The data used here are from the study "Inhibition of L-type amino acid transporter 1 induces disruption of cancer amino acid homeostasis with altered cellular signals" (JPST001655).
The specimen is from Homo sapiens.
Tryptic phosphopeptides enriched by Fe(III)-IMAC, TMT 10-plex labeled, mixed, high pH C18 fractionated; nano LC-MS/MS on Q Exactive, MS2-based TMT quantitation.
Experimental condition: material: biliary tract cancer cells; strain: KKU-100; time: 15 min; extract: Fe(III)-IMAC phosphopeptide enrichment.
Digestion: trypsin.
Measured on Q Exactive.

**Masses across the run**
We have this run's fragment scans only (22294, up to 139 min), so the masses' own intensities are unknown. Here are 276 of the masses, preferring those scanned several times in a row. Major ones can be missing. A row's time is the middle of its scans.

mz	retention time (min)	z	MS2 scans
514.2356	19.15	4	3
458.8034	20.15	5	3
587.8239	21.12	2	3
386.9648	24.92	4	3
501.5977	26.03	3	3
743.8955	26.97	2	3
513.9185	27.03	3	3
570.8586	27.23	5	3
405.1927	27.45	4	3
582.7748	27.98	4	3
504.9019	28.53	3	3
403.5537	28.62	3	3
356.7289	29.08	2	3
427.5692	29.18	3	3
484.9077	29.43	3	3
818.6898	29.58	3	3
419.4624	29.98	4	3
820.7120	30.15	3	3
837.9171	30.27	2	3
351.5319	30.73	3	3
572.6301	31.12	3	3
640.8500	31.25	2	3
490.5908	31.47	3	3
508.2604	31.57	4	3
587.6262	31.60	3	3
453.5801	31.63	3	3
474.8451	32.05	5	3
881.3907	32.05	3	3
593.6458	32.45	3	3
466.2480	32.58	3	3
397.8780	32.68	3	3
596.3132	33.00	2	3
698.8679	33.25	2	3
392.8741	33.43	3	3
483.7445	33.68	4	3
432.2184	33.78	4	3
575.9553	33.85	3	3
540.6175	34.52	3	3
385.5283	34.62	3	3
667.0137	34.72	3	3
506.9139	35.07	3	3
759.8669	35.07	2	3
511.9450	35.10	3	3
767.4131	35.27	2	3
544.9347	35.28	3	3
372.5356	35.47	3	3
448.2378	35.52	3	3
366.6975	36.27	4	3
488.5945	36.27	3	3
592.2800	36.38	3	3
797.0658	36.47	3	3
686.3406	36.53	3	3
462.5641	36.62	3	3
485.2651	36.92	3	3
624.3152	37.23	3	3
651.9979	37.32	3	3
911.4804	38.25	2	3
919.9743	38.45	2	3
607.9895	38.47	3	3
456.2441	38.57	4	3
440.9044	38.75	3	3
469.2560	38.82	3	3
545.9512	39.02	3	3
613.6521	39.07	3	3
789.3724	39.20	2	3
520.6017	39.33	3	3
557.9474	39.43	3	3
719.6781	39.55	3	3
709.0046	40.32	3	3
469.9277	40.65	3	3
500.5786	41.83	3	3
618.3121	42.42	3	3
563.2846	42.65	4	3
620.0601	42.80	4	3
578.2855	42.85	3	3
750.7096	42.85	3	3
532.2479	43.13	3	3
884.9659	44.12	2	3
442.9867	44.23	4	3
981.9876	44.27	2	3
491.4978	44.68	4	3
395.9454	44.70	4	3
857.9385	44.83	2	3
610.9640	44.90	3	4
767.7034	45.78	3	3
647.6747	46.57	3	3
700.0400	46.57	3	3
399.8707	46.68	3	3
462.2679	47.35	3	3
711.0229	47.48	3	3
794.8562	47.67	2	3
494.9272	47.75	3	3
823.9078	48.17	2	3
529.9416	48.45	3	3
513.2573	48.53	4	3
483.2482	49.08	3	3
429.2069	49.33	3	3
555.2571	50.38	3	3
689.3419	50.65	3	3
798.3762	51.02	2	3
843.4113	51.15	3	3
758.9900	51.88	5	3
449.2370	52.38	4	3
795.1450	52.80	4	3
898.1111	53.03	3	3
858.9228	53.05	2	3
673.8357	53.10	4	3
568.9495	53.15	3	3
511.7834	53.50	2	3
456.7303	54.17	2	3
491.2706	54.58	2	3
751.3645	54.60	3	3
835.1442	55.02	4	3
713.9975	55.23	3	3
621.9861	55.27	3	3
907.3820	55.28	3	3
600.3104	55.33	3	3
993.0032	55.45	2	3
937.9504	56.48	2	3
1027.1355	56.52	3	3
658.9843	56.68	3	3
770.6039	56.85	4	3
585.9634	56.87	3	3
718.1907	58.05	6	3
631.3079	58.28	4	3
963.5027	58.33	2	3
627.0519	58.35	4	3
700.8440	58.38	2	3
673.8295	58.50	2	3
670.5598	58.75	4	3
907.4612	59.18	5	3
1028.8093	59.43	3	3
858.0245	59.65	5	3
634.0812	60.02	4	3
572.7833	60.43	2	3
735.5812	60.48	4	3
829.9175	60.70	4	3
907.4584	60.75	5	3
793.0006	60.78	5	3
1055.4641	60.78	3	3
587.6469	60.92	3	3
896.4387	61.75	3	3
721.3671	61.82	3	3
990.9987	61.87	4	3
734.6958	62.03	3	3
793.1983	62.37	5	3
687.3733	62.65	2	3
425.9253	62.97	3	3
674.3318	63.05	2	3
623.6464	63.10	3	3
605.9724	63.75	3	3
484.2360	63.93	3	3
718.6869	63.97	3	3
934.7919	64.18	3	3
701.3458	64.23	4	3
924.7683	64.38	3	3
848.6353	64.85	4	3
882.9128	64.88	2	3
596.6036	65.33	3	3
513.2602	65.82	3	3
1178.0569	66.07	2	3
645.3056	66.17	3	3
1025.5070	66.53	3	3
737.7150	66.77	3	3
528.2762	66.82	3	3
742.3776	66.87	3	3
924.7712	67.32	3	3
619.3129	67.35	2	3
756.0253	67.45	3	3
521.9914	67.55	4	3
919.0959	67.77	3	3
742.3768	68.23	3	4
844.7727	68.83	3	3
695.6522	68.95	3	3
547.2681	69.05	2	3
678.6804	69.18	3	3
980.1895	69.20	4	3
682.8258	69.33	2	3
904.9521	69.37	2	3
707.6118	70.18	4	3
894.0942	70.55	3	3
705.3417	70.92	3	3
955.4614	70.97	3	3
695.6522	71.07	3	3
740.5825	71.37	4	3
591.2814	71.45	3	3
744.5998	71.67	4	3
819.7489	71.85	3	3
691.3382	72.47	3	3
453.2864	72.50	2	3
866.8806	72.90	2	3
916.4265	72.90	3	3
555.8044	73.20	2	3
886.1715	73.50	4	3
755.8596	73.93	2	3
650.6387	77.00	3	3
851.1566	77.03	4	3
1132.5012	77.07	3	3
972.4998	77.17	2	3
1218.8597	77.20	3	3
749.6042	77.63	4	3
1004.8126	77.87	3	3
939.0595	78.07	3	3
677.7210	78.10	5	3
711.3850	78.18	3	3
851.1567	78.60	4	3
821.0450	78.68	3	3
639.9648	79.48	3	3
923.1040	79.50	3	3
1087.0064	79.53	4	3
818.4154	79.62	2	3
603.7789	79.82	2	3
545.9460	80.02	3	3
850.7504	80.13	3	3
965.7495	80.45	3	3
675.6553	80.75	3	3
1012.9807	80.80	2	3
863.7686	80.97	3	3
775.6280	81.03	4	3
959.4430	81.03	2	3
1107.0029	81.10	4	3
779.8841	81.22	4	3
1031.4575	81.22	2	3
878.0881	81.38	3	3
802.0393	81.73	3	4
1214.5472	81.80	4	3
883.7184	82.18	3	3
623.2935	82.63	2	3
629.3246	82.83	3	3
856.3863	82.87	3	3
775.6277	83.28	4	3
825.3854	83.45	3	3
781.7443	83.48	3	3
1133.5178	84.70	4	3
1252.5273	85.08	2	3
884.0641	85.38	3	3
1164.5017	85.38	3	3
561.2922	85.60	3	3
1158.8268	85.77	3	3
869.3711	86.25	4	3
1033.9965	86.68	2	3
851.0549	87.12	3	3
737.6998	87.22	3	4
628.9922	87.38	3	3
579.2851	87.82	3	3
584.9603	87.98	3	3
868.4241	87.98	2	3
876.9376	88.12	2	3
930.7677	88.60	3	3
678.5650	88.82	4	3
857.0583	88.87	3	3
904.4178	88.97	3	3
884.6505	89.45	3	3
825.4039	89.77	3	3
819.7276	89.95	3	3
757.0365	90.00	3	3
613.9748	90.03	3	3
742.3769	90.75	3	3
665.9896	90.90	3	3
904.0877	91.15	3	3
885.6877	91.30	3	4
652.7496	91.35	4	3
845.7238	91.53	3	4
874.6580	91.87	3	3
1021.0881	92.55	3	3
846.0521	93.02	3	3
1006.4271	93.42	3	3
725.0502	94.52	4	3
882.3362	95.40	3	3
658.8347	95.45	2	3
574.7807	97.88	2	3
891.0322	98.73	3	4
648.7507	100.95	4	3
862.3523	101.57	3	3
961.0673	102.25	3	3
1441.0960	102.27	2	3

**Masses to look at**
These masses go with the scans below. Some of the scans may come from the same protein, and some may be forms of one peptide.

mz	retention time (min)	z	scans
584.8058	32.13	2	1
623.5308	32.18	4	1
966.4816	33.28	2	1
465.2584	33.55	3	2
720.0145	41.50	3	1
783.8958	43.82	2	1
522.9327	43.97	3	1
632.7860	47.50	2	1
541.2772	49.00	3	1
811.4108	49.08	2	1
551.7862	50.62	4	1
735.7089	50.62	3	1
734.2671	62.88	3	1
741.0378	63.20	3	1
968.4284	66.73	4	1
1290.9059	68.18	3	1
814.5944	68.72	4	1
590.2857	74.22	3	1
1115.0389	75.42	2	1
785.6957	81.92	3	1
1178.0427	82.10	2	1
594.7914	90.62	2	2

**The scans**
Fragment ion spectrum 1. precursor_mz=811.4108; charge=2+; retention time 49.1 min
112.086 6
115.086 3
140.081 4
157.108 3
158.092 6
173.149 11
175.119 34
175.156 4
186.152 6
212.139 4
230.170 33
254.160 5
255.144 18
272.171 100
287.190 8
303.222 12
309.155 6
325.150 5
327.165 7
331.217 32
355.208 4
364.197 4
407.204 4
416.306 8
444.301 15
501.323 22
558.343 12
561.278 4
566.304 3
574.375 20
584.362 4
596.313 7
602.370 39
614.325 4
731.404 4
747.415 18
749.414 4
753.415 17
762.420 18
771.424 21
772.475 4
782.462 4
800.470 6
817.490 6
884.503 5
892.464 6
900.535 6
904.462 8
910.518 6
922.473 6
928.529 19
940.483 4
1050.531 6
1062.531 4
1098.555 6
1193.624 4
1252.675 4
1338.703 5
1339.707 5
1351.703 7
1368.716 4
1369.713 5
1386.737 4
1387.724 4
Interpretation: [+229.1629]-TLGTPTQPGST[+79.9663]PR
Match probability: 0.98
Fragment matches: [(272.171, "y2"), (602.370, "b4"), (175.119, "y1"), (230.170, "cleaved tag"), (331.217, "b1"), (501.323, "b3"), (574.375, "a4"), (928.529, "b7"), (255.144, "y2-NH3"), (762.420, "parent-H3PO4 2+"), (444.301, "b2"), (303.222, "a1"), (416.306, "a2"), (327.165, "PTQ internal"), (596.313, "y6-H3PO4"), (900.535, "a7"), (800.470, "b6"), (309.155, "PTQ-H2O internal"), (922.473, "y9-H3PO4"), (910.518, "b7-H2O"), (112.086, "immonium R-NH3"), (158.092, "y1-NH3"), (254.160, "y2-H2O"), (355.208, "y3-H3PO4"), (1252.675, "b11-H3PO4"), (772.475, "a6"), (1193.624, "y12-H3PO4"), (782.462, "b6-H2O"), (584.362, "b4-H2O"), (157.108, "y1-H2O")]

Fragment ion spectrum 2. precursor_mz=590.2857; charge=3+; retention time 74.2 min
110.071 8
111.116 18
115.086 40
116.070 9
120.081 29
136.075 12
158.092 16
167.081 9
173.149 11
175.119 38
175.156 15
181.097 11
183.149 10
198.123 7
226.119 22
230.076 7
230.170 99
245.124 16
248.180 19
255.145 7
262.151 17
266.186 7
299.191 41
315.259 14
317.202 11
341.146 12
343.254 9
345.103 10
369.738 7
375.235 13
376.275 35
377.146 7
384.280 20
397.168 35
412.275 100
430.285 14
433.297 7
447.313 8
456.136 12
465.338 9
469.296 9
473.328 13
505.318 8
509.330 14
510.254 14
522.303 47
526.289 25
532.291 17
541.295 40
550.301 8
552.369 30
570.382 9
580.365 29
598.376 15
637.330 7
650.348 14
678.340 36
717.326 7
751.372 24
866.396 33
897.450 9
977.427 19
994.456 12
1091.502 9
Interpretation: [+229.1629]-S[+79.9663]LPAPQDNDFLSR
Match probability: 0.99
Fragment matches: [(412.275, "b2-H3PO4"), (230.170, "cleaved tag"), (522.303, "y4"), (175.119, "y1"), (678.340, "b4"), (397.168, "b1"), (866.396, "y7"), (580.365, "b4-H3PO4"), (120.081, "immonium F"), (751.372, "y6"), (226.119, "PQ internal"), (977.427, "y8-NH3"), (262.151, "y2"), (158.092, "y1-NH3"), (245.124, "y2-NH3"), (650.348, "a4"), (510.254, "b2"), (509.330, "b3-H3PO4"), (375.235, "y3"), (341.146, "PQD internal"), (994.456, "y8"), (345.103, "DND internal"), (1091.502, "y9"), (637.330, "y5"), (230.076, "DN internal"), (198.123, "PQ-CO internal"), (377.146, "NDF internal")]

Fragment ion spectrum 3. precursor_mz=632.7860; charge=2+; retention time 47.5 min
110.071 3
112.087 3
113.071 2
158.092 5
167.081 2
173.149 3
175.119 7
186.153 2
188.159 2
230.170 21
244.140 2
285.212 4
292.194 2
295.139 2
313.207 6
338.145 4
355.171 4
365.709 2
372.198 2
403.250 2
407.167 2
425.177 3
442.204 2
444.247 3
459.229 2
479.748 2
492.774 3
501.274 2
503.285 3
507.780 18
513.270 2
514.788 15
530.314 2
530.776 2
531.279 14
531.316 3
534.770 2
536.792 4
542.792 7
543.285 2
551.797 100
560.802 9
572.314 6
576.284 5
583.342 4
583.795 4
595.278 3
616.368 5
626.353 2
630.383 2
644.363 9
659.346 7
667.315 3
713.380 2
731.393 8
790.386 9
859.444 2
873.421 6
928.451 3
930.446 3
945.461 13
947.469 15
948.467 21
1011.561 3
Interpretation: [+229.1629]-M[+15.9949]MSLSQS[+79.9663]R
Match probability: 0.85
Alternatives: something else [0.15]
Fragment matches: [(230.170, "cleaved tag"), (531.279, "b3-CH4SO"), (644.363, "b4-CH4SO"), (790.386, "y7-H3PO4"), (731.393, "b5-CH4SO"), (175.119, "y1"), (659.346, "y6-H3PO4"), (572.314, "y5-H3PO4"), (158.092, "y1-NH3"), (583.795, "parent-H3PO4 2+"), (112.087, "immonium R-NH3"), (444.247, "b2-CH4SO"), (595.278, "b3"), (459.229, "y4-H3PO4"), (244.140, "y2-H3PO4"), (372.198, "y3-H3PO4")]

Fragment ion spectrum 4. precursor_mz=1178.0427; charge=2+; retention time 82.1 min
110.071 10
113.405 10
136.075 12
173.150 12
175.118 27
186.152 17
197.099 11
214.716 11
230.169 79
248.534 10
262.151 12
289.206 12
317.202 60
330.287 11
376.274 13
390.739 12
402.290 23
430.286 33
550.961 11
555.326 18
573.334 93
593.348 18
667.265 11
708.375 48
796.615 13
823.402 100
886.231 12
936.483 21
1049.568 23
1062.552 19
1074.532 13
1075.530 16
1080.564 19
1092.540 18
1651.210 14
Interpretation: [+229.1629]-SIYDDISS[+79.9663]PGLGST[+79.9663]PLTSR
Match probability: 0.55
Alternatives: [+229.1629]-SIYDDIS[+79.9663]SPGLGST[+79.9663]PLTSR [0.20]; [+229.1629]-SIYDDISS[+79.9663]PGLGS[+79.9663]TPLTSR [0.10]; something else [0.15]
These differ only in where the modification sits.
Fragment matches (first sequence): [(823.402, "b5"), (573.334, "y5"), (230.169, "cleaved tag"), (317.202, "b1"), (708.375, "b4"), (430.286, "b2"), (175.118, "y1"), (402.290, "a2"), (936.483, "b6"), (593.348, "b3"), (555.326, "y5-H2O"), (1092.540, "b8-H3PO4"), (289.206, "a1"), (262.151, "y2"), (136.075, "immonium Y")]

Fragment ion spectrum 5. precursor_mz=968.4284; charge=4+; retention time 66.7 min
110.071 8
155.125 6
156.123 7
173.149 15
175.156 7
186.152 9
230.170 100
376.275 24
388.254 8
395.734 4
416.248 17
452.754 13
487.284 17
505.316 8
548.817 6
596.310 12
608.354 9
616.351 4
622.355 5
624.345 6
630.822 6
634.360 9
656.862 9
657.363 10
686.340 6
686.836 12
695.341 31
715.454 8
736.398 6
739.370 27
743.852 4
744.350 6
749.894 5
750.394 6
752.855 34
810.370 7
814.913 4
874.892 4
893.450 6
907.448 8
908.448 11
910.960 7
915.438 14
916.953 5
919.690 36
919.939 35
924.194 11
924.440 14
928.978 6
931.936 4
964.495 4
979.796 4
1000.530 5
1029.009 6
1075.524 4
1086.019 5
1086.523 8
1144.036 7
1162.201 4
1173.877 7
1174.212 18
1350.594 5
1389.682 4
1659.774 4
Interpretation: [+229.1629]-WAHDK[+229.1629]FS[+79.9663]GEEGEIEDDES[+79.9663]GTENREEK[+229.1629]
Match probability: 0.90
Alternatives: [+229.1629]-WAHDK[+229.1629]FS[+79.9663]GEEGEIEDDESGT[+79.9663]ENREEK[+229.1629] [0.10]
These differ only in where the modification sits.
Fragment matches (first sequence): [(230.170, "cleaved tag"), (752.855, "y11-H3PO4 2+"), (695.341, "y10-H3PO4 2+"), (739.370, "b4"), (376.275, "y1"), (416.248, "b1"), (487.284, "b2"), (452.754, "y5 2+"), (596.310, "y8 2+"), (657.363, "b7-H3PO4 2+ iso1"), (634.360, "y3"), (656.862, "b7-H3PO4 2+"), (388.254, "a1"), (1086.523, "b15-H3PO4 2+ iso1"), (505.316, "y2"), (907.448, "b12-H3PO4 2+"), (110.071, "immonium H"), (810.370, "y12-H3PO4 2+"), (750.394, "b9-H3PO4 2+ iso1"), (548.817, "b5 2+"), (624.345, "b3"), (630.822, "y9-H3PO4 2+"), (749.894, "b9-H3PO4 2+"), (622.355, "b6 2+"), (1086.019, "b15-H3PO4 2+"), (616.351, "y3-H2O"), (874.892, "y13-H3PO4 2+"), (1389.682, "y10-H3PO4"), (395.734, "y4 2+")]

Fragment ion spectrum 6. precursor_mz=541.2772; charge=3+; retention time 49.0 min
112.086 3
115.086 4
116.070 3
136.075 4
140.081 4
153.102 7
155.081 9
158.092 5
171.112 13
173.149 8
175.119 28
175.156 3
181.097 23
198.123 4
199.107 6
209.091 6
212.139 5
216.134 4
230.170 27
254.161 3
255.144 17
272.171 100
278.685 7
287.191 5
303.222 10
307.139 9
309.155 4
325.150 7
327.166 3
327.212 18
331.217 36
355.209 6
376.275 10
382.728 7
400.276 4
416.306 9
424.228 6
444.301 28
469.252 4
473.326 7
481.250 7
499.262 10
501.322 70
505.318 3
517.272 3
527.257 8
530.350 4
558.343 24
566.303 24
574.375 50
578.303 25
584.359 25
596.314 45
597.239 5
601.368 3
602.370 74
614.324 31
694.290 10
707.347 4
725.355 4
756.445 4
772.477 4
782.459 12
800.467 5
Same neutral mass as scan 1, at another charge and at about the same time. Recurring here: scan 1's b1, b2, b3, b4, b6, y1 and y2.
Interpretation: [+229.1629]-TLGTPTQPGST[+79.9663]PR
Match probability: 0.98
Fragment matches: [(272.171, "y2"), (602.370, "b4"), (501.322, "b3"), (574.375, "a4"), (596.314, "y6-H3PO4"), (331.217, "b1"), (444.301, "b2"), (175.119, "y1"), (230.170, "cleaved tag"), (584.359, "b4-H2O"), (181.097, "TP-H2O internal"), (255.144, "y2-NH3"), (171.112, "LG internal"), (782.459, "b6-H2O"), (694.290, "y6"), (303.222, "a1"), (499.262, "y5-H3PO4"), (155.081, "PG internal"), (416.306, "a2"), (473.326, "a3"), (355.209, "y3-H3PO4"), (199.107, "TP internal"), (597.239, "y5"), (800.467, "b6"), (158.092, "y1-NH3"), (309.155, "PTQ-H2O internal"), (772.477, "a6"), (327.166, "PTQ internal"), (254.161, "y2-H2O"), (112.086, "immonium R-NH3")]

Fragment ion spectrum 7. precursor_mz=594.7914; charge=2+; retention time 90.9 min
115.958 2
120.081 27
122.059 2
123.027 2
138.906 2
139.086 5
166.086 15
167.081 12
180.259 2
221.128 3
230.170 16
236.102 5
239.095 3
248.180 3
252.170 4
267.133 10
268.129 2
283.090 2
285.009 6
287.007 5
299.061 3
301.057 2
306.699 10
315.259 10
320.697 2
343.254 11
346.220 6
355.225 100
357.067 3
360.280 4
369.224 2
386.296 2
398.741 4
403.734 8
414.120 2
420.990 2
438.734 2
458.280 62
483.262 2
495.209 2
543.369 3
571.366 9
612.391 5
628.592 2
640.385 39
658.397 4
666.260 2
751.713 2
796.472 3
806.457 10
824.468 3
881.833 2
Interpretation: [+229.1629]-IDIS[+79.9663]PSTF
Match probability: 0.95
Alternatives: [+229.1629]-IDISPS[+79.9663]TF [0.05]
These differ only in where the modification sits.
Fragment matches (first sequence): [(458.280, "b2"), (640.385, "b4-H3PO4"), (120.081, "immonium F"), (230.170, "cleaved tag"), (166.086, "y1"), (343.254, "b1"), (315.259, "a1"), (267.133, "y2"), (571.366, "b3"), (824.468, "b6-H3PO4"), (543.369, "a3")]

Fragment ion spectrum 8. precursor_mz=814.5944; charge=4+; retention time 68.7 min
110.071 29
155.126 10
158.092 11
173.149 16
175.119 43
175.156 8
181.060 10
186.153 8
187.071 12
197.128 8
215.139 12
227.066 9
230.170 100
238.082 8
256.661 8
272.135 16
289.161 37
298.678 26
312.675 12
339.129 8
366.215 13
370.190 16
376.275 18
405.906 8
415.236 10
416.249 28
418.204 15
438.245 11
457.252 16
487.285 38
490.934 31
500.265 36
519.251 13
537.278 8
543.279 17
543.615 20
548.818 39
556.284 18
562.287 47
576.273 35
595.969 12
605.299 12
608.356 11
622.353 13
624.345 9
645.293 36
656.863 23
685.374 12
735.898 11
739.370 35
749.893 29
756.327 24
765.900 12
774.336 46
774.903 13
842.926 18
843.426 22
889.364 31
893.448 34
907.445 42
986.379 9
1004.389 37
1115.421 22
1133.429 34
Against scan 5, this peptide measures about 615.34 Da lighter. Shared peaks include scan 5's b1, b2, b3, b4, b5 2+ and b6 2+.
Interpretation: [+229.1629]-WAHDK[+229.1629]FS[+79.9663]GEEGEIEDDES[+79.9663]GTENR
Match probability: 0.99
Fragment matches: [(230.170, "cleaved tag"), (774.336, "y7-H3PO4"), (175.119, "y1"), (907.445, "b12-H3PO4 2+"), (548.818, "b5 2+"), (487.285, "b2"), (289.161, "y2"), (1004.389, "y9-H3PO4"), (645.293, "y6-H3PO4"), (739.370, "b4"), (576.273, "y5"), (1133.429, "y10-H3PO4"), (889.364, "y8-H3PO4"), (749.893, "b9-H3PO4 2+"), (110.071, "immonium H"), (416.249, "b1"), (656.863, "b7-H3PO4 2+"), (843.426, "b11-H3PO4 2+ iso1"), (842.926, "b11-H3PO4 2+"), (370.190, "b4 2+"), (272.135, "y2-NH3"), (418.204, "y3"), (366.215, "b5 3+"), (519.251, "y4"), (622.353, "b6 2+"), (312.675, "b3 2+"), (685.374, "b8-H3PO4 2+"), (187.071, "GE internal"), (158.092, "y1-NH3"), (415.236, "b6 3+"), (624.345, "b3")]

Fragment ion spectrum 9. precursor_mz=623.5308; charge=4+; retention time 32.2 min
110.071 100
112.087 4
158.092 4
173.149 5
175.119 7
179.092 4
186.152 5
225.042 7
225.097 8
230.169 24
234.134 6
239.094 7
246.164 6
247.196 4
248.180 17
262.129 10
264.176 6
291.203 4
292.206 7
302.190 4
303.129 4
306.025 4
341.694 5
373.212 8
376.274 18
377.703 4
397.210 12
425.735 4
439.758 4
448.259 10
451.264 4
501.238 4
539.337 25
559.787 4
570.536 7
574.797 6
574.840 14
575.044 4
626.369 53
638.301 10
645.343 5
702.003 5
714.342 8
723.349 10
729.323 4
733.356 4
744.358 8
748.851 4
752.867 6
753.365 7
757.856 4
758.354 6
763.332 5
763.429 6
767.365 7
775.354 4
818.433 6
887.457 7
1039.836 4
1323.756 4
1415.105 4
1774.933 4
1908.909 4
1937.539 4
Interpretation: no reliable match

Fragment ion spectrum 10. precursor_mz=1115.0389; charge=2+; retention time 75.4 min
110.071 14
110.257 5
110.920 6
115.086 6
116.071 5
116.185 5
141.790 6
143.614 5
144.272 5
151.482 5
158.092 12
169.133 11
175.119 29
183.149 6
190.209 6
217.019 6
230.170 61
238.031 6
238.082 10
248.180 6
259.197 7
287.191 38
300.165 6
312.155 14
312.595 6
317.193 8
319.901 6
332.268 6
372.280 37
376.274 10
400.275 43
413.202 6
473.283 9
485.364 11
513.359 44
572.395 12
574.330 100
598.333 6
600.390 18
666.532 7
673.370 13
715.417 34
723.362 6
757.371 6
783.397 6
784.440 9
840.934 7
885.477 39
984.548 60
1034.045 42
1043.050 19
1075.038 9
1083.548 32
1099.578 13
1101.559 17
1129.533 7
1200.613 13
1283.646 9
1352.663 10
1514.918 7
Interpretation: [+229.1629]-GLLSDS[+79.9663]M[+15.9949]TDVPVDTGVAAR
Match probability: 0.95
Fragment matches: [(574.330, "y6"), (230.170, "cleaved tag"), (984.548, "y10"), (513.359, "b3"), (400.275, "b2"), (885.477, "y9"), (287.191, "b1"), (372.280, "a2"), (715.417, "b5"), (175.119, "y1"), (600.390, "b4"), (312.155, "DVP internal"), (1099.578, "y11"), (1200.613, "y12"), (572.395, "a4"), (158.092, "y1-NH3"), (485.364, "a3"), (784.440, "b6-H3PO4"), (473.283, "y5"), (317.193, "y3"), (259.197, "a1"), (300.165, "y3-NH3"), (413.202, "TDVP internal")]

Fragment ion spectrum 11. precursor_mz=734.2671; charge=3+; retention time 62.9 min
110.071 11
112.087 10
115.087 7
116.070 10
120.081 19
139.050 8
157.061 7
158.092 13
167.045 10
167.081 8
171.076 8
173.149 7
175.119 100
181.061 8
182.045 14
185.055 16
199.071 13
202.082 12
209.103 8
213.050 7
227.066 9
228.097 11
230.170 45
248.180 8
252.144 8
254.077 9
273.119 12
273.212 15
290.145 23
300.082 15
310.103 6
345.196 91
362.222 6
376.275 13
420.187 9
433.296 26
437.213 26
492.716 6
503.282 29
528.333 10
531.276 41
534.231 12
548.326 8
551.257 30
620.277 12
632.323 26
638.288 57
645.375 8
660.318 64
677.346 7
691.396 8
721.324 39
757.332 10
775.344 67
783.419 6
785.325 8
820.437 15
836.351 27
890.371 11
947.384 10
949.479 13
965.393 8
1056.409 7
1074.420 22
Interpretation: [+229.1629]-DWEDDS[+79.9663]DEDM[+15.9949]SNFDR
Match probability: 0.99
Fragment matches: [(175.119, "y1"), (345.196, "b1"), (775.344, "b4"), (660.318, "b3"), (638.288, "y5"), (230.170, "cleaved tag"), (531.276, "b2"), (721.324, "y6-CH4SO"), (551.257, "y4"), (503.282, "a2"), (836.351, "y7-CH4SO"), (632.323, "a3"), (437.213, "y3"), (290.145, "y2"), (1074.420, "b7-H3PO4"), (120.081, "immonium F"), (158.092, "y1-NH3"), (202.082, "SN internal"), (620.277, "y5-H2O"), (273.119, "y2-NH3"), (534.231, "y4-NH3"), (890.371, "b5"), (757.332, "b4-H2O"), (112.087, "immonium R-NH3"), (420.187, "y3-NH3"), (785.325, "y6"), (965.393, "y8-CH4SO")]

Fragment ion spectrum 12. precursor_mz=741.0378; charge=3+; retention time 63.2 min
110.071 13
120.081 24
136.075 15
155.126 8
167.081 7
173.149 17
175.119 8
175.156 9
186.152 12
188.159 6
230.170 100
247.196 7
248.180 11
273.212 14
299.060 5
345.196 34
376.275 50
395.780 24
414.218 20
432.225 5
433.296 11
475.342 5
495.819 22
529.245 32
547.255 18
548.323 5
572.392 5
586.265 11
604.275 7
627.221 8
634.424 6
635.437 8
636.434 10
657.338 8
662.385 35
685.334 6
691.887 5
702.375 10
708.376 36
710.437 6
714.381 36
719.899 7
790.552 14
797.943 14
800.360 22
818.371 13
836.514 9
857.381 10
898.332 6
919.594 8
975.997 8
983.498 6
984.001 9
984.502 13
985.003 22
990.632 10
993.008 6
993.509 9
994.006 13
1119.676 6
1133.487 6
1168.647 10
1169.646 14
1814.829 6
Interpretation: [+229.1629]-DS[+79.9663]DGVDGFEAEGK[+229.1629]K[+229.1629]
Match probability: 0.99
Fragment matches: [(230.170, "cleaved tag"), (376.275, "y1"), (708.376, "parent-H3PO4 3+"), (662.385, "y8 2+"), (345.196, "b1"), (529.245, "b3-H3PO4"), (120.081, "immonium F"), (395.780, "y3 2+"), (495.819, "y5 2+"), (800.360, "b6-H3PO4"), (414.218, "b2-H3PO4"), (797.943, "y11 2+"), (790.552, "y3"), (586.265, "b4-H3PO4"), (990.632, "y5"), (857.381, "b7-H3PO4"), (627.221, "b3"), (919.594, "y4"), (719.899, "y9 2+"), (1119.676, "y6"), (685.334, "b5-H3PO4"), (1133.487, "b9-H3PO4"), (898.332, "b6")]

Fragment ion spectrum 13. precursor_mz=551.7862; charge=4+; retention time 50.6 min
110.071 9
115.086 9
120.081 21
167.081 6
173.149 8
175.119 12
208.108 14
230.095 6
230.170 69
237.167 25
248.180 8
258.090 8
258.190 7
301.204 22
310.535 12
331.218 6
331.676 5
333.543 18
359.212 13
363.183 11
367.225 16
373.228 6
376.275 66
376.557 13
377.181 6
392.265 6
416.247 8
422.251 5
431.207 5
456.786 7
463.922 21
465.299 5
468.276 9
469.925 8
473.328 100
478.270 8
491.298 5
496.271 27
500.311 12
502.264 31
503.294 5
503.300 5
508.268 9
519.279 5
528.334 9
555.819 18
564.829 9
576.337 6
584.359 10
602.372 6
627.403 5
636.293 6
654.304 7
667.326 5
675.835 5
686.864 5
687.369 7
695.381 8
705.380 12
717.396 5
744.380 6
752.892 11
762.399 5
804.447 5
Interpretation: [+229.1629]-GRK[+229.1629]ES[+79.9663]EFDDEPK[+229.1629]
Match probability: 0.99
Fragment matches: [(473.328, "y2"), (230.170, "cleaved tag"), (376.275, "y1"), (237.167, "y2 2+"), (120.081, "immonium F"), (310.535, "b4 3+"), (752.892, "b9-H3PO4 2+"), (584.359, "y3-H2O"), (695.381, "b8-H3PO4 2+"), (456.786, "b4-NH3 2+"), (654.304, "K[+229.1629]ES[+79.9663] internal"), (392.265, "b3-NH3 2+"), (636.293, "K[+229.1629]ES[+79.9663]-H2O internal"), (602.372, "y3"), (465.299, "b4 2+"), (717.396, "y4")]

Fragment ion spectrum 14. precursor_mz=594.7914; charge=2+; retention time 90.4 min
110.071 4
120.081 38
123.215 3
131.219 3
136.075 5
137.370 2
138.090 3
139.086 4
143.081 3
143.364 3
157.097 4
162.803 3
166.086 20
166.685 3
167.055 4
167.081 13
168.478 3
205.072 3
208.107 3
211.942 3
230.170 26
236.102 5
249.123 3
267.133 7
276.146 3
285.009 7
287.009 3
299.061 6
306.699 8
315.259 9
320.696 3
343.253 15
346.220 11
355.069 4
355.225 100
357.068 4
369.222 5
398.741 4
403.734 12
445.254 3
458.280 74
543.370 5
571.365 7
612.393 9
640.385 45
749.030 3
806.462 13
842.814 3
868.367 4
The same precursor as scan 7. Shared peaks include scan 7's b1, b2, b3, y1 and y2.
Interpretation: [+229.1629]-IDIS[+79.9663]PSTF
Match probability: 0.99
Fragment matches: [(458.280, "b2"), (640.385, "b4-H3PO4"), (120.081, "immonium F"), (230.170, "cleaved tag"), (166.086, "y1"), (343.253, "b1"), (315.259, "a1"), (267.133, "y2"), (571.365, "b3"), (543.370, "a3"), (249.123, "y2-H2O")]

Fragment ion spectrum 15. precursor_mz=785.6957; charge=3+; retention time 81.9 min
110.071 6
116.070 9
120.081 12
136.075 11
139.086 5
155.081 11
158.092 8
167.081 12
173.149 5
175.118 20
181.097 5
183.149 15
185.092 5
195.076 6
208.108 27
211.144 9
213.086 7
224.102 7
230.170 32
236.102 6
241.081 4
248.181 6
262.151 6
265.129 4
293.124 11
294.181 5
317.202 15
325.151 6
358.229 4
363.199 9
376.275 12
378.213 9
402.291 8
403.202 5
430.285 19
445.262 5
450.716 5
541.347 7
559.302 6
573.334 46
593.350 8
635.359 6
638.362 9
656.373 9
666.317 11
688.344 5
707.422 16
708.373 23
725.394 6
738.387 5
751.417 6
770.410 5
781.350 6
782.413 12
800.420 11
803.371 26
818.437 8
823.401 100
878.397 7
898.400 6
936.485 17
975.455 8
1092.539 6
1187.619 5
Interpretation: [+229.1629]-SIYDDISS[+79.9663]PGLGST[+79.9663]PLTSR
Match probability: 0.80
Alternatives: [+229.1629]-SIYDDIS[+79.9663]SPGLGST[+79.9663]PLTSR [0.15]
These differ only in where the modification sits.
Fragment matches (first sequence): [(823.401, "b5"), (573.334, "y5"), (230.170, "cleaved tag"), (708.373, "b4"), (175.118, "y1"), (430.285, "b2"), (936.485, "b6"), (183.149, "PL-CO internal"), (317.202, "b1"), (136.075, "immonium Y"), (155.081, "PG internal"), (800.420, "y8-H3PO4"), (363.199, "y3"), (656.373, "y6-H3PO4"), (211.144, "PL internal"), (593.350, "b3"), (402.291, "a2"), (158.092, "y1-NH3"), (1092.539, "b8-H3PO4"), (262.151, "y2"), (898.400, "y8")]

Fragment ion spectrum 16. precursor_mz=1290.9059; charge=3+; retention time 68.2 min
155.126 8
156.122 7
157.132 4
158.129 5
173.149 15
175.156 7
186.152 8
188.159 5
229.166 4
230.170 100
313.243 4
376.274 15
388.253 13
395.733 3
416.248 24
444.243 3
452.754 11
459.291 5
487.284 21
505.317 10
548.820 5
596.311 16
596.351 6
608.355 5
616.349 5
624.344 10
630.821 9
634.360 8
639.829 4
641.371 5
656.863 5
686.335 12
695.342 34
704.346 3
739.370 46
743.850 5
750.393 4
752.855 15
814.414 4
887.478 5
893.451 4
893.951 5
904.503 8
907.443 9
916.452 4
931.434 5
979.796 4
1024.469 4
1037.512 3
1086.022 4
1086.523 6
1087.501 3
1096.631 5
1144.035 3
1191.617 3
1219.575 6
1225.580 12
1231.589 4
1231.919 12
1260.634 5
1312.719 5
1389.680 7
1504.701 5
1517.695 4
Same neutral mass as scan 5, at another charge. Shared peaks include scan 5's b4, b5 2+, y1, y2, y3, y4 2+, y5 2+ and y8 2+.
Interpretation: [+229.1629]-WAHDK[+229.1629]FS[+79.9663]GEEGEIEDDES[+79.9663]GTENREEK[+229.1629]
Match probability: 0.95
Fragment matches: [(230.170, "cleaved tag"), (739.370, "b4"), (695.342, "y10-H3PO4 2+"), (416.248, "b1"), (487.284, "b2"), (596.311, "y8 2+"), (376.274, "y1"), (752.855, "y11-H3PO4 2+"), (388.253, "a1"), (452.754, "y5 2+"), (505.317, "y2"), (624.344, "b3"), (630.821, "y9-H3PO4 2+"), (907.443, "b12-H3PO4 2+"), (634.360, "y3"), (904.503, "y5"), (1389.680, "y10-H3PO4"), (596.351, "a3"), (1086.523, "b15-H3PO4 2+ iso1"), (548.820, "b5 2+"), (1504.701, "y11-H3PO4"), (656.863, "b7-H3PO4 2+"), (1312.719, "b7-H3PO4"), (931.434, "y14-H3PO4 2+"), (1096.631, "b5"), (459.291, "a2"), (887.478, "y5-NH3"), (1260.634, "y9-H3PO4"), (616.349, "y3-H2O"), (814.414, "b10-H3PO4 2+"), (1086.022, "b15-H3PO4 2+"), (1024.469, "y16-H3PO4 2+"), (1191.617, "y8"), (444.243, "y5-NH3 2+"), (395.733, "y4 2+")]

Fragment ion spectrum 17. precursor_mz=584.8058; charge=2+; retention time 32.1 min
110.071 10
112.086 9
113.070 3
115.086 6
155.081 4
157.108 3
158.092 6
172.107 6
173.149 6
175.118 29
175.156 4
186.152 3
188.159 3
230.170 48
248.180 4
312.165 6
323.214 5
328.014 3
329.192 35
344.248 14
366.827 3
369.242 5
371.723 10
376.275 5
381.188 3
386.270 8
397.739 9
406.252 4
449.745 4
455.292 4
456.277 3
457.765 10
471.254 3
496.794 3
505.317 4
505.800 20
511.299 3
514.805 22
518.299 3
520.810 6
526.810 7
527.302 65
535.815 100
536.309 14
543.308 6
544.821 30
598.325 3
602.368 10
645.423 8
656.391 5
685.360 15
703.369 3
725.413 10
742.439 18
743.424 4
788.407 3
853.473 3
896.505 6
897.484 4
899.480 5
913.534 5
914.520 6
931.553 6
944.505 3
Interpretation: [+229.1629]-RSSLS[+79.9663]PGR
Match probability: 0.95
Fragment matches: [(535.815, "parent-H3PO4 2+"), (230.170, "cleaved tag"), (329.192, "y3"), (175.118, "y1"), (742.439, "b5-H3PO4"), (685.360, "y7-H3PO4"), (371.723, "b5-H3PO4 2+"), (112.086, "immonium R-NH3"), (386.270, "b1"), (896.505, "b7-H3PO4"), (543.308, "b3-NH3"), (158.092, "y1-NH3"), (312.165, "y3-NH3"), (656.391, "b4-NH3"), (455.292, "b2-H2O"), (511.299, "y5-H3PO4"), (157.108, "y1-H2O"), (598.325, "y6-H3PO4"), (456.277, "b2-NH3")]

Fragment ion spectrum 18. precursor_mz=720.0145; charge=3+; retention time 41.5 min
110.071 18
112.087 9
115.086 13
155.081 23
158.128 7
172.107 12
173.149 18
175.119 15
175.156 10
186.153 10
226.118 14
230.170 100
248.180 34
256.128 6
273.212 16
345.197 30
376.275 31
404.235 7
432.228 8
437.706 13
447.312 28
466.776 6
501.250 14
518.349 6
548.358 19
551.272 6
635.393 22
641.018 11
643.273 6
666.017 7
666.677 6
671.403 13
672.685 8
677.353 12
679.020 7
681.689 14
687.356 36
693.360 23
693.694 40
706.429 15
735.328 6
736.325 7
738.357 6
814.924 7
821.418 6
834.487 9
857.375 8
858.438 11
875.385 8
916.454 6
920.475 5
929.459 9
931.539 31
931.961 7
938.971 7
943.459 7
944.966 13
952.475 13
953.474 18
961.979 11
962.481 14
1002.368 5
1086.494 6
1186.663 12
Interpretation: [+229.1629]-DSS[+79.9663]C[+57.0215]GRPGTPGAASTAK[+229.1629]
Match probability: 0.70
Alternatives: [+229.1629]-DSSC[+57.0215]GRPGT[+79.9663]PGAASTAK[+229.1629] [0.25]
These differ only in where the modification sits.
Fragment matches (first sequence): [(230.170, "cleaved tag"), (687.356, "parent-H3PO4 3+"), (931.539, "y8"), (376.275, "y1"), (345.197, "b1"), (447.312, "y2"), (635.393, "y4"), (548.358, "y3"), (706.429, "y5"), (501.250, "b3-H3PO4"), (226.118, "PGA internal"), (437.706, "b6-H3PO4 2+"), (1186.663, "y11"), (858.438, "y16-H3PO4 2+"), (112.087, "immonium R-NH3"), (834.487, "y7"), (432.228, "b2"), (814.924, "y15-H3PO4 2+"), (404.235, "a2"), (256.128, "PGT internal")]

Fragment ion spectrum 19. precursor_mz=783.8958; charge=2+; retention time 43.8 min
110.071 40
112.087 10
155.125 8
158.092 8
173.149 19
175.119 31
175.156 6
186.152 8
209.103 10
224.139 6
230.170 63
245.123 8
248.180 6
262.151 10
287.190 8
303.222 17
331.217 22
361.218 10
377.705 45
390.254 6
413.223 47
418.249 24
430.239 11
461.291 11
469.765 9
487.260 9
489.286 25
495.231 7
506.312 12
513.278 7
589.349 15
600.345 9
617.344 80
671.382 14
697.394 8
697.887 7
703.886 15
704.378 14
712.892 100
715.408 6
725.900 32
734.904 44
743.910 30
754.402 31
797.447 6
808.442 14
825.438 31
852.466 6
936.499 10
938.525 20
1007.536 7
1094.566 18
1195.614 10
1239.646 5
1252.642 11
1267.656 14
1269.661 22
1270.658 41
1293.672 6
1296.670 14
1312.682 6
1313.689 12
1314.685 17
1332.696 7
Interpretation: [+229.1629]-TSAQHALTS[+79.9663]VSR
Match probability: 0.95
Fragment matches: [(617.344, "b4"), (230.170, "cleaved tag"), (413.223, "b6 2+"), (734.904, "parent-H3PO4 2+"), (110.071, "immonium H"), (175.119, "y1"), (825.438, "b6"), (754.402, "b5"), (489.286, "b3"), (418.249, "b2"), (331.217, "b1"), (938.525, "b7"), (303.222, "a1"), (589.349, "a4"), (430.239, "y4-H3PO4"), (461.291, "a3"), (209.103, "HA internal"), (361.218, "y3"), (112.087, "immonium R-NH3"), (262.151, "y2"), (469.765, "b7 2+"), (158.092, "y1-NH3"), (245.123, "y2-NH3"), (715.408, "y7-H3PO4"), (797.447, "a6"), (390.254, "a2"), (852.466, "y8-H3PO4")]

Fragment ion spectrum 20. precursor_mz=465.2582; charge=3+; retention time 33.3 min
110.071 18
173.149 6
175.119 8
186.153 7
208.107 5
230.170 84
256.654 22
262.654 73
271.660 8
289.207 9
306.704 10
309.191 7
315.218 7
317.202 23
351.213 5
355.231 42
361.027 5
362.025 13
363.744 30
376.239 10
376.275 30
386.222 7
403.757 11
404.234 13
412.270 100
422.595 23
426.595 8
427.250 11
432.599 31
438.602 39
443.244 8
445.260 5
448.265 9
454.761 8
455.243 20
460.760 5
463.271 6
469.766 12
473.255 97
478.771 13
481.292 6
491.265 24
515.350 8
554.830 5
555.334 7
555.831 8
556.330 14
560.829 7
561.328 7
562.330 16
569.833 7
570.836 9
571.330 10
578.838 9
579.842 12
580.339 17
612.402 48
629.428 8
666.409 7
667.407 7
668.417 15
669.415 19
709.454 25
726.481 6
Interpretation: [+229.1629]-SSS[+79.9663]PPPRK[+229.1629]
Match probability: 0.95
Fragment matches: [(412.270, "y5 2+"), (473.255, "b3-H3PO4"), (230.170, "cleaved tag"), (612.402, "y3-NH3"), (355.231, "y4-NH3 2+"), (432.599, "parent-H3PO4 3+"), (376.275, "y1"), (363.744, "y4 2+"), (709.454, "y4-NH3"), (317.202, "b1"), (404.234, "b2"), (403.757, "y5-NH3 2+"), (376.239, "a2"), (306.704, "y3-NH3 2+"), (289.207, "a1"), (448.265, "PPPR internal"), (629.428, "y3"), (515.350, "y2-NH3"), (386.222, "b2-H2O"), (315.218, "y3 2+"), (726.481, "y4"), (460.760, "b7-H3PO4 2+"), (351.213, "PPR internal")]

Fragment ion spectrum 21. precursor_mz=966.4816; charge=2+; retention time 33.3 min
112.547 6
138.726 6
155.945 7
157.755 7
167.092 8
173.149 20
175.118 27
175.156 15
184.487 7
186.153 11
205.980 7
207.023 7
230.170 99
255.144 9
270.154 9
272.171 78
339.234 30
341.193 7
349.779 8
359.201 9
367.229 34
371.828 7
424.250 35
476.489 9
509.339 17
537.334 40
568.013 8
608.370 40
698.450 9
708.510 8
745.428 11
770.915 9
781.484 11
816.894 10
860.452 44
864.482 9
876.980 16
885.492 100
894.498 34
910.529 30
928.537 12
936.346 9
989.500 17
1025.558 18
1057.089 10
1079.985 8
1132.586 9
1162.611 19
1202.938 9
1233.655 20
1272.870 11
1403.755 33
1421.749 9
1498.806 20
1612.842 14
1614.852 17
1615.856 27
Interpretation: [+229.1629]-HGLAHDEM[+15.9949]K[+229.1629]S[+79.9663]PR
Match probability: 0.99
Fragment matches: [(230.170, "cleaved tag"), (272.171, "y2"), (860.452, "b6"), (537.334, "b3"), (608.370, "b4"), (424.250, "b2"), (367.229, "b1"), (339.234, "a1"), (175.118, "y1"), (509.339, "a3"), (989.500, "b7"), (745.428, "b5"), (698.450, "y4-H3PO4"), (255.144, "y2-NH3"), (341.193, "y3-H3PO4")]

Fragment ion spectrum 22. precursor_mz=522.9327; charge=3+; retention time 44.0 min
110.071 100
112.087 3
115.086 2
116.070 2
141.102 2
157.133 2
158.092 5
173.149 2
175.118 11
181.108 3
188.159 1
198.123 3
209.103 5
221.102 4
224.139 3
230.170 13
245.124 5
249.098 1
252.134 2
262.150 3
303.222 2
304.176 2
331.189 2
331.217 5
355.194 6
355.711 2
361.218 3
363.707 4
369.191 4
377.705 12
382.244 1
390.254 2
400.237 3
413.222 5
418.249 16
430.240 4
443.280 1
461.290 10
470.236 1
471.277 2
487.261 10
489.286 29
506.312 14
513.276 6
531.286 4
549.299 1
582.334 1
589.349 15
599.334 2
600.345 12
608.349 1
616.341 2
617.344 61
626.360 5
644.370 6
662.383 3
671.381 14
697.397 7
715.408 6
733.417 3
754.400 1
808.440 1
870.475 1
Same neutral mass as scan 19, in a different charge state and at about the same time. Shared peaks include scan 19's b2, b3, b4, b5, b6 2+, y1, y2 and y3.
Interpretation: [+229.1629]-TSAQHALTS[+79.9663]VSR
Match probability: 0.85
Alternatives: [+229.1629]-TSAQHALT[+79.9663]SVSR [0.10]
These differ only in where the modification sits.
Fragment matches (first sequence): [(110.071, "immonium H"), (617.344, "b4"), (489.286, "b3"), (418.249, "b2"), (589.349, "a4"), (230.170, "cleaved tag"), (377.705, "b5 2+"), (175.118, "y1"), (461.290, "a3"), (715.408, "y7-H3PO4"), (644.370, "y6-H3PO4"), (209.103, "HA internal"), (331.217, "b1"), (413.222, "b6 2+"), (158.092, "y1-NH3"), (245.124, "y2-NH3"), (430.240, "y4-H3PO4"), (531.286, "y5-H3PO4"), (369.191, "b5-NH3 2+"), (400.237, "b2-H2O"), (181.108, "HA-CO internal"), (361.218, "y3"), (262.150, "y2"), (112.087, "immonium R-NH3"), (390.254, "a2"), (599.334, "b4-H2O"), (471.277, "b3-H2O"), (303.222, "a1"), (754.400, "b5")]

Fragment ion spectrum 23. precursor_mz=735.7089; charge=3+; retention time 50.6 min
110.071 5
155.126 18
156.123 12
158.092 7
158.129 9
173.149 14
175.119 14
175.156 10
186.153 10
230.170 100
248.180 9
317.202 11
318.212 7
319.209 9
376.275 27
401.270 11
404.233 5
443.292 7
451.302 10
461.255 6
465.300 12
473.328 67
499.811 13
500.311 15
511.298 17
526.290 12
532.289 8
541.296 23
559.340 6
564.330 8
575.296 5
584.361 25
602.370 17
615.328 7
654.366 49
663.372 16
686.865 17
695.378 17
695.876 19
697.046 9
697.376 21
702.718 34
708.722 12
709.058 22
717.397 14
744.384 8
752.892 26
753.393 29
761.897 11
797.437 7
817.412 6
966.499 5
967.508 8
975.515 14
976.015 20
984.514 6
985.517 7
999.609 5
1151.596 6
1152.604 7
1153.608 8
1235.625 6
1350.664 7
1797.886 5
Interpretation: [+229.1629]-GRK[+229.1629]ES[+79.9663]EFDDEPK[+229.1629] as its M+1 isotope
Match probability: 0.99
Fragment matches: [(230.170, "cleaved tag"), (473.328, "y2"), (702.718, "parent-H3PO4 3+"), (753.393, "b9-H3PO4 2+ iso1"), (376.275, "y1"), (752.892, "b9-H3PO4 2+"), (584.361, "y3-H2O"), (695.876, "b8-H3PO4 2+ iso1"), (602.370, "y3"), (695.378, "b8-H3PO4 2+"), (500.311, "b5-H3PO4 2+ iso1"), (717.397, "y4"), (499.811, "b5-H3PO4 2+"), (465.300, "b4 2+"), (564.330, "b6-H3PO4 2+"), (443.292, "b2"), (817.412, "b10-H3PO4 2+")]

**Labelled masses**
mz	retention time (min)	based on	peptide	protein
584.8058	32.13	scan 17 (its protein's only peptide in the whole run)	[+229.1629]-RSSLS[+79.9663]PGR	DDX23 (rests on one peptide)
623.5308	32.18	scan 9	not assigned	-
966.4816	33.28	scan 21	[+229.1629]-HGLAHDEM[+15.9949]K[+229.1629]S[+79.9663]PR	THRAP3
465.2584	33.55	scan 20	[+229.1629]-SSS[+79.9663]PPPRK[+229.1629]	THRAP3
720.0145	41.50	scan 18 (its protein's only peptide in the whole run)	[+229.1629]-DSS[+79.9663]C[+57.0215]GRPGTPGAASTAK[+229.1629] (site uncertain)	HCN2 (rests on one peptide)
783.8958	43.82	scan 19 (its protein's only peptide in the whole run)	[+229.1629]-TSAQHALTS[+79.9663]VSR	CXCR4 (rests on one peptide)
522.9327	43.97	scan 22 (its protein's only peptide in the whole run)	[+229.1629]-TSAQHALTS[+79.9663]VSR (site uncertain)	CXCR4 (rests on one peptide)
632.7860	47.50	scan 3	[+229.1629]-M[+15.9949]MSLSQS[+79.9663]R	RIPK2
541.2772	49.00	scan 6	[+229.1629]-TLGTPTQPGST[+79.9663]PR	NUP35
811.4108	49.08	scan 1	[+229.1629]-TLGTPTQPGST[+79.9663]PR	NUP35
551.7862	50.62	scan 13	[+229.1629]-GRK[+229.1629]ES[+79.9663]EFDDEPK[+229.1629]	THRAP3
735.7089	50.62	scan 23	[+229.1629]-GRK[+229.1629]ES[+79.9663]EFDDEPK[+229.1629] as its M+1 isotope	THRAP3
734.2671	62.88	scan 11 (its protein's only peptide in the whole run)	[+229.1629]-DWEDDS[+79.9663]DEDM[+15.9949]SNFDR	PTGES3 (rests on one peptide)
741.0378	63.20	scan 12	[+229.1629]-DS[+79.9663]DGVDGFEAEGK[+229.1629]K[+229.1629]	ZFR
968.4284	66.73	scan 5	[+229.1629]-WAHDK[+229.1629]FS[+79.9663]GEEGEIEDDES[+79.9663]GTENREEK[+229.1629] (site uncertain)	THRAP3
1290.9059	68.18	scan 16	[+229.1629]-WAHDK[+229.1629]FS[+79.9663]GEEGEIEDDES[+79.9663]GTENREEK[+229.1629]	THRAP3
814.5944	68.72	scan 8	[+229.1629]-WAHDK[+229.1629]FS[+79.9663]GEEGEIEDDES[+79.9663]GTENR	THRAP3
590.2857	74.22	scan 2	[+229.1629]-S[+79.9663]LPAPQDNDFLSR	RIPK2
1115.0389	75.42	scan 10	[+229.1629]-GLLSDS[+79.9663]M[+15.9949]TDVPVDTGVAAR	TPD52L2
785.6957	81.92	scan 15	[+229.1629]-SIYDDISS[+79.9663]PGLGST[+79.9663]PLTSR (site uncertain)	NUP35
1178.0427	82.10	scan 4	[+229.1629]-SIYDDISS[+79.9663]PGLGST[+79.9663]PLTSR (site uncertain)	NUP35
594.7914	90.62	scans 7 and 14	[+229.1629]-IDIS[+79.9663]PSTF	THRAP3

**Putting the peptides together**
- Scans 1, 4, 6 and 15: 2 peptides of Nucleoporin NUP35 (NUP35, Q8NFH5). These scans cover residues 93-111 and 270-282 of its 326 residues.
- Scans 2 and 3: 2 peptides of Receptor-interacting serine/threonine-protein kinase 2 (RIPK2, O43353). These scans cover residues 172-179 and 363-375 of its 540 residues.
- Scans 5, 7, 8, 13, 14, 16, 20, 21 and 23: 6 peptides of Thyroid hormone receptor-associated protein 3 (THRAP3, Q9Y2W1). These scans cover residues 440-451, 533-540, 679-686, 689-700 and 922-947 of its 955 residues.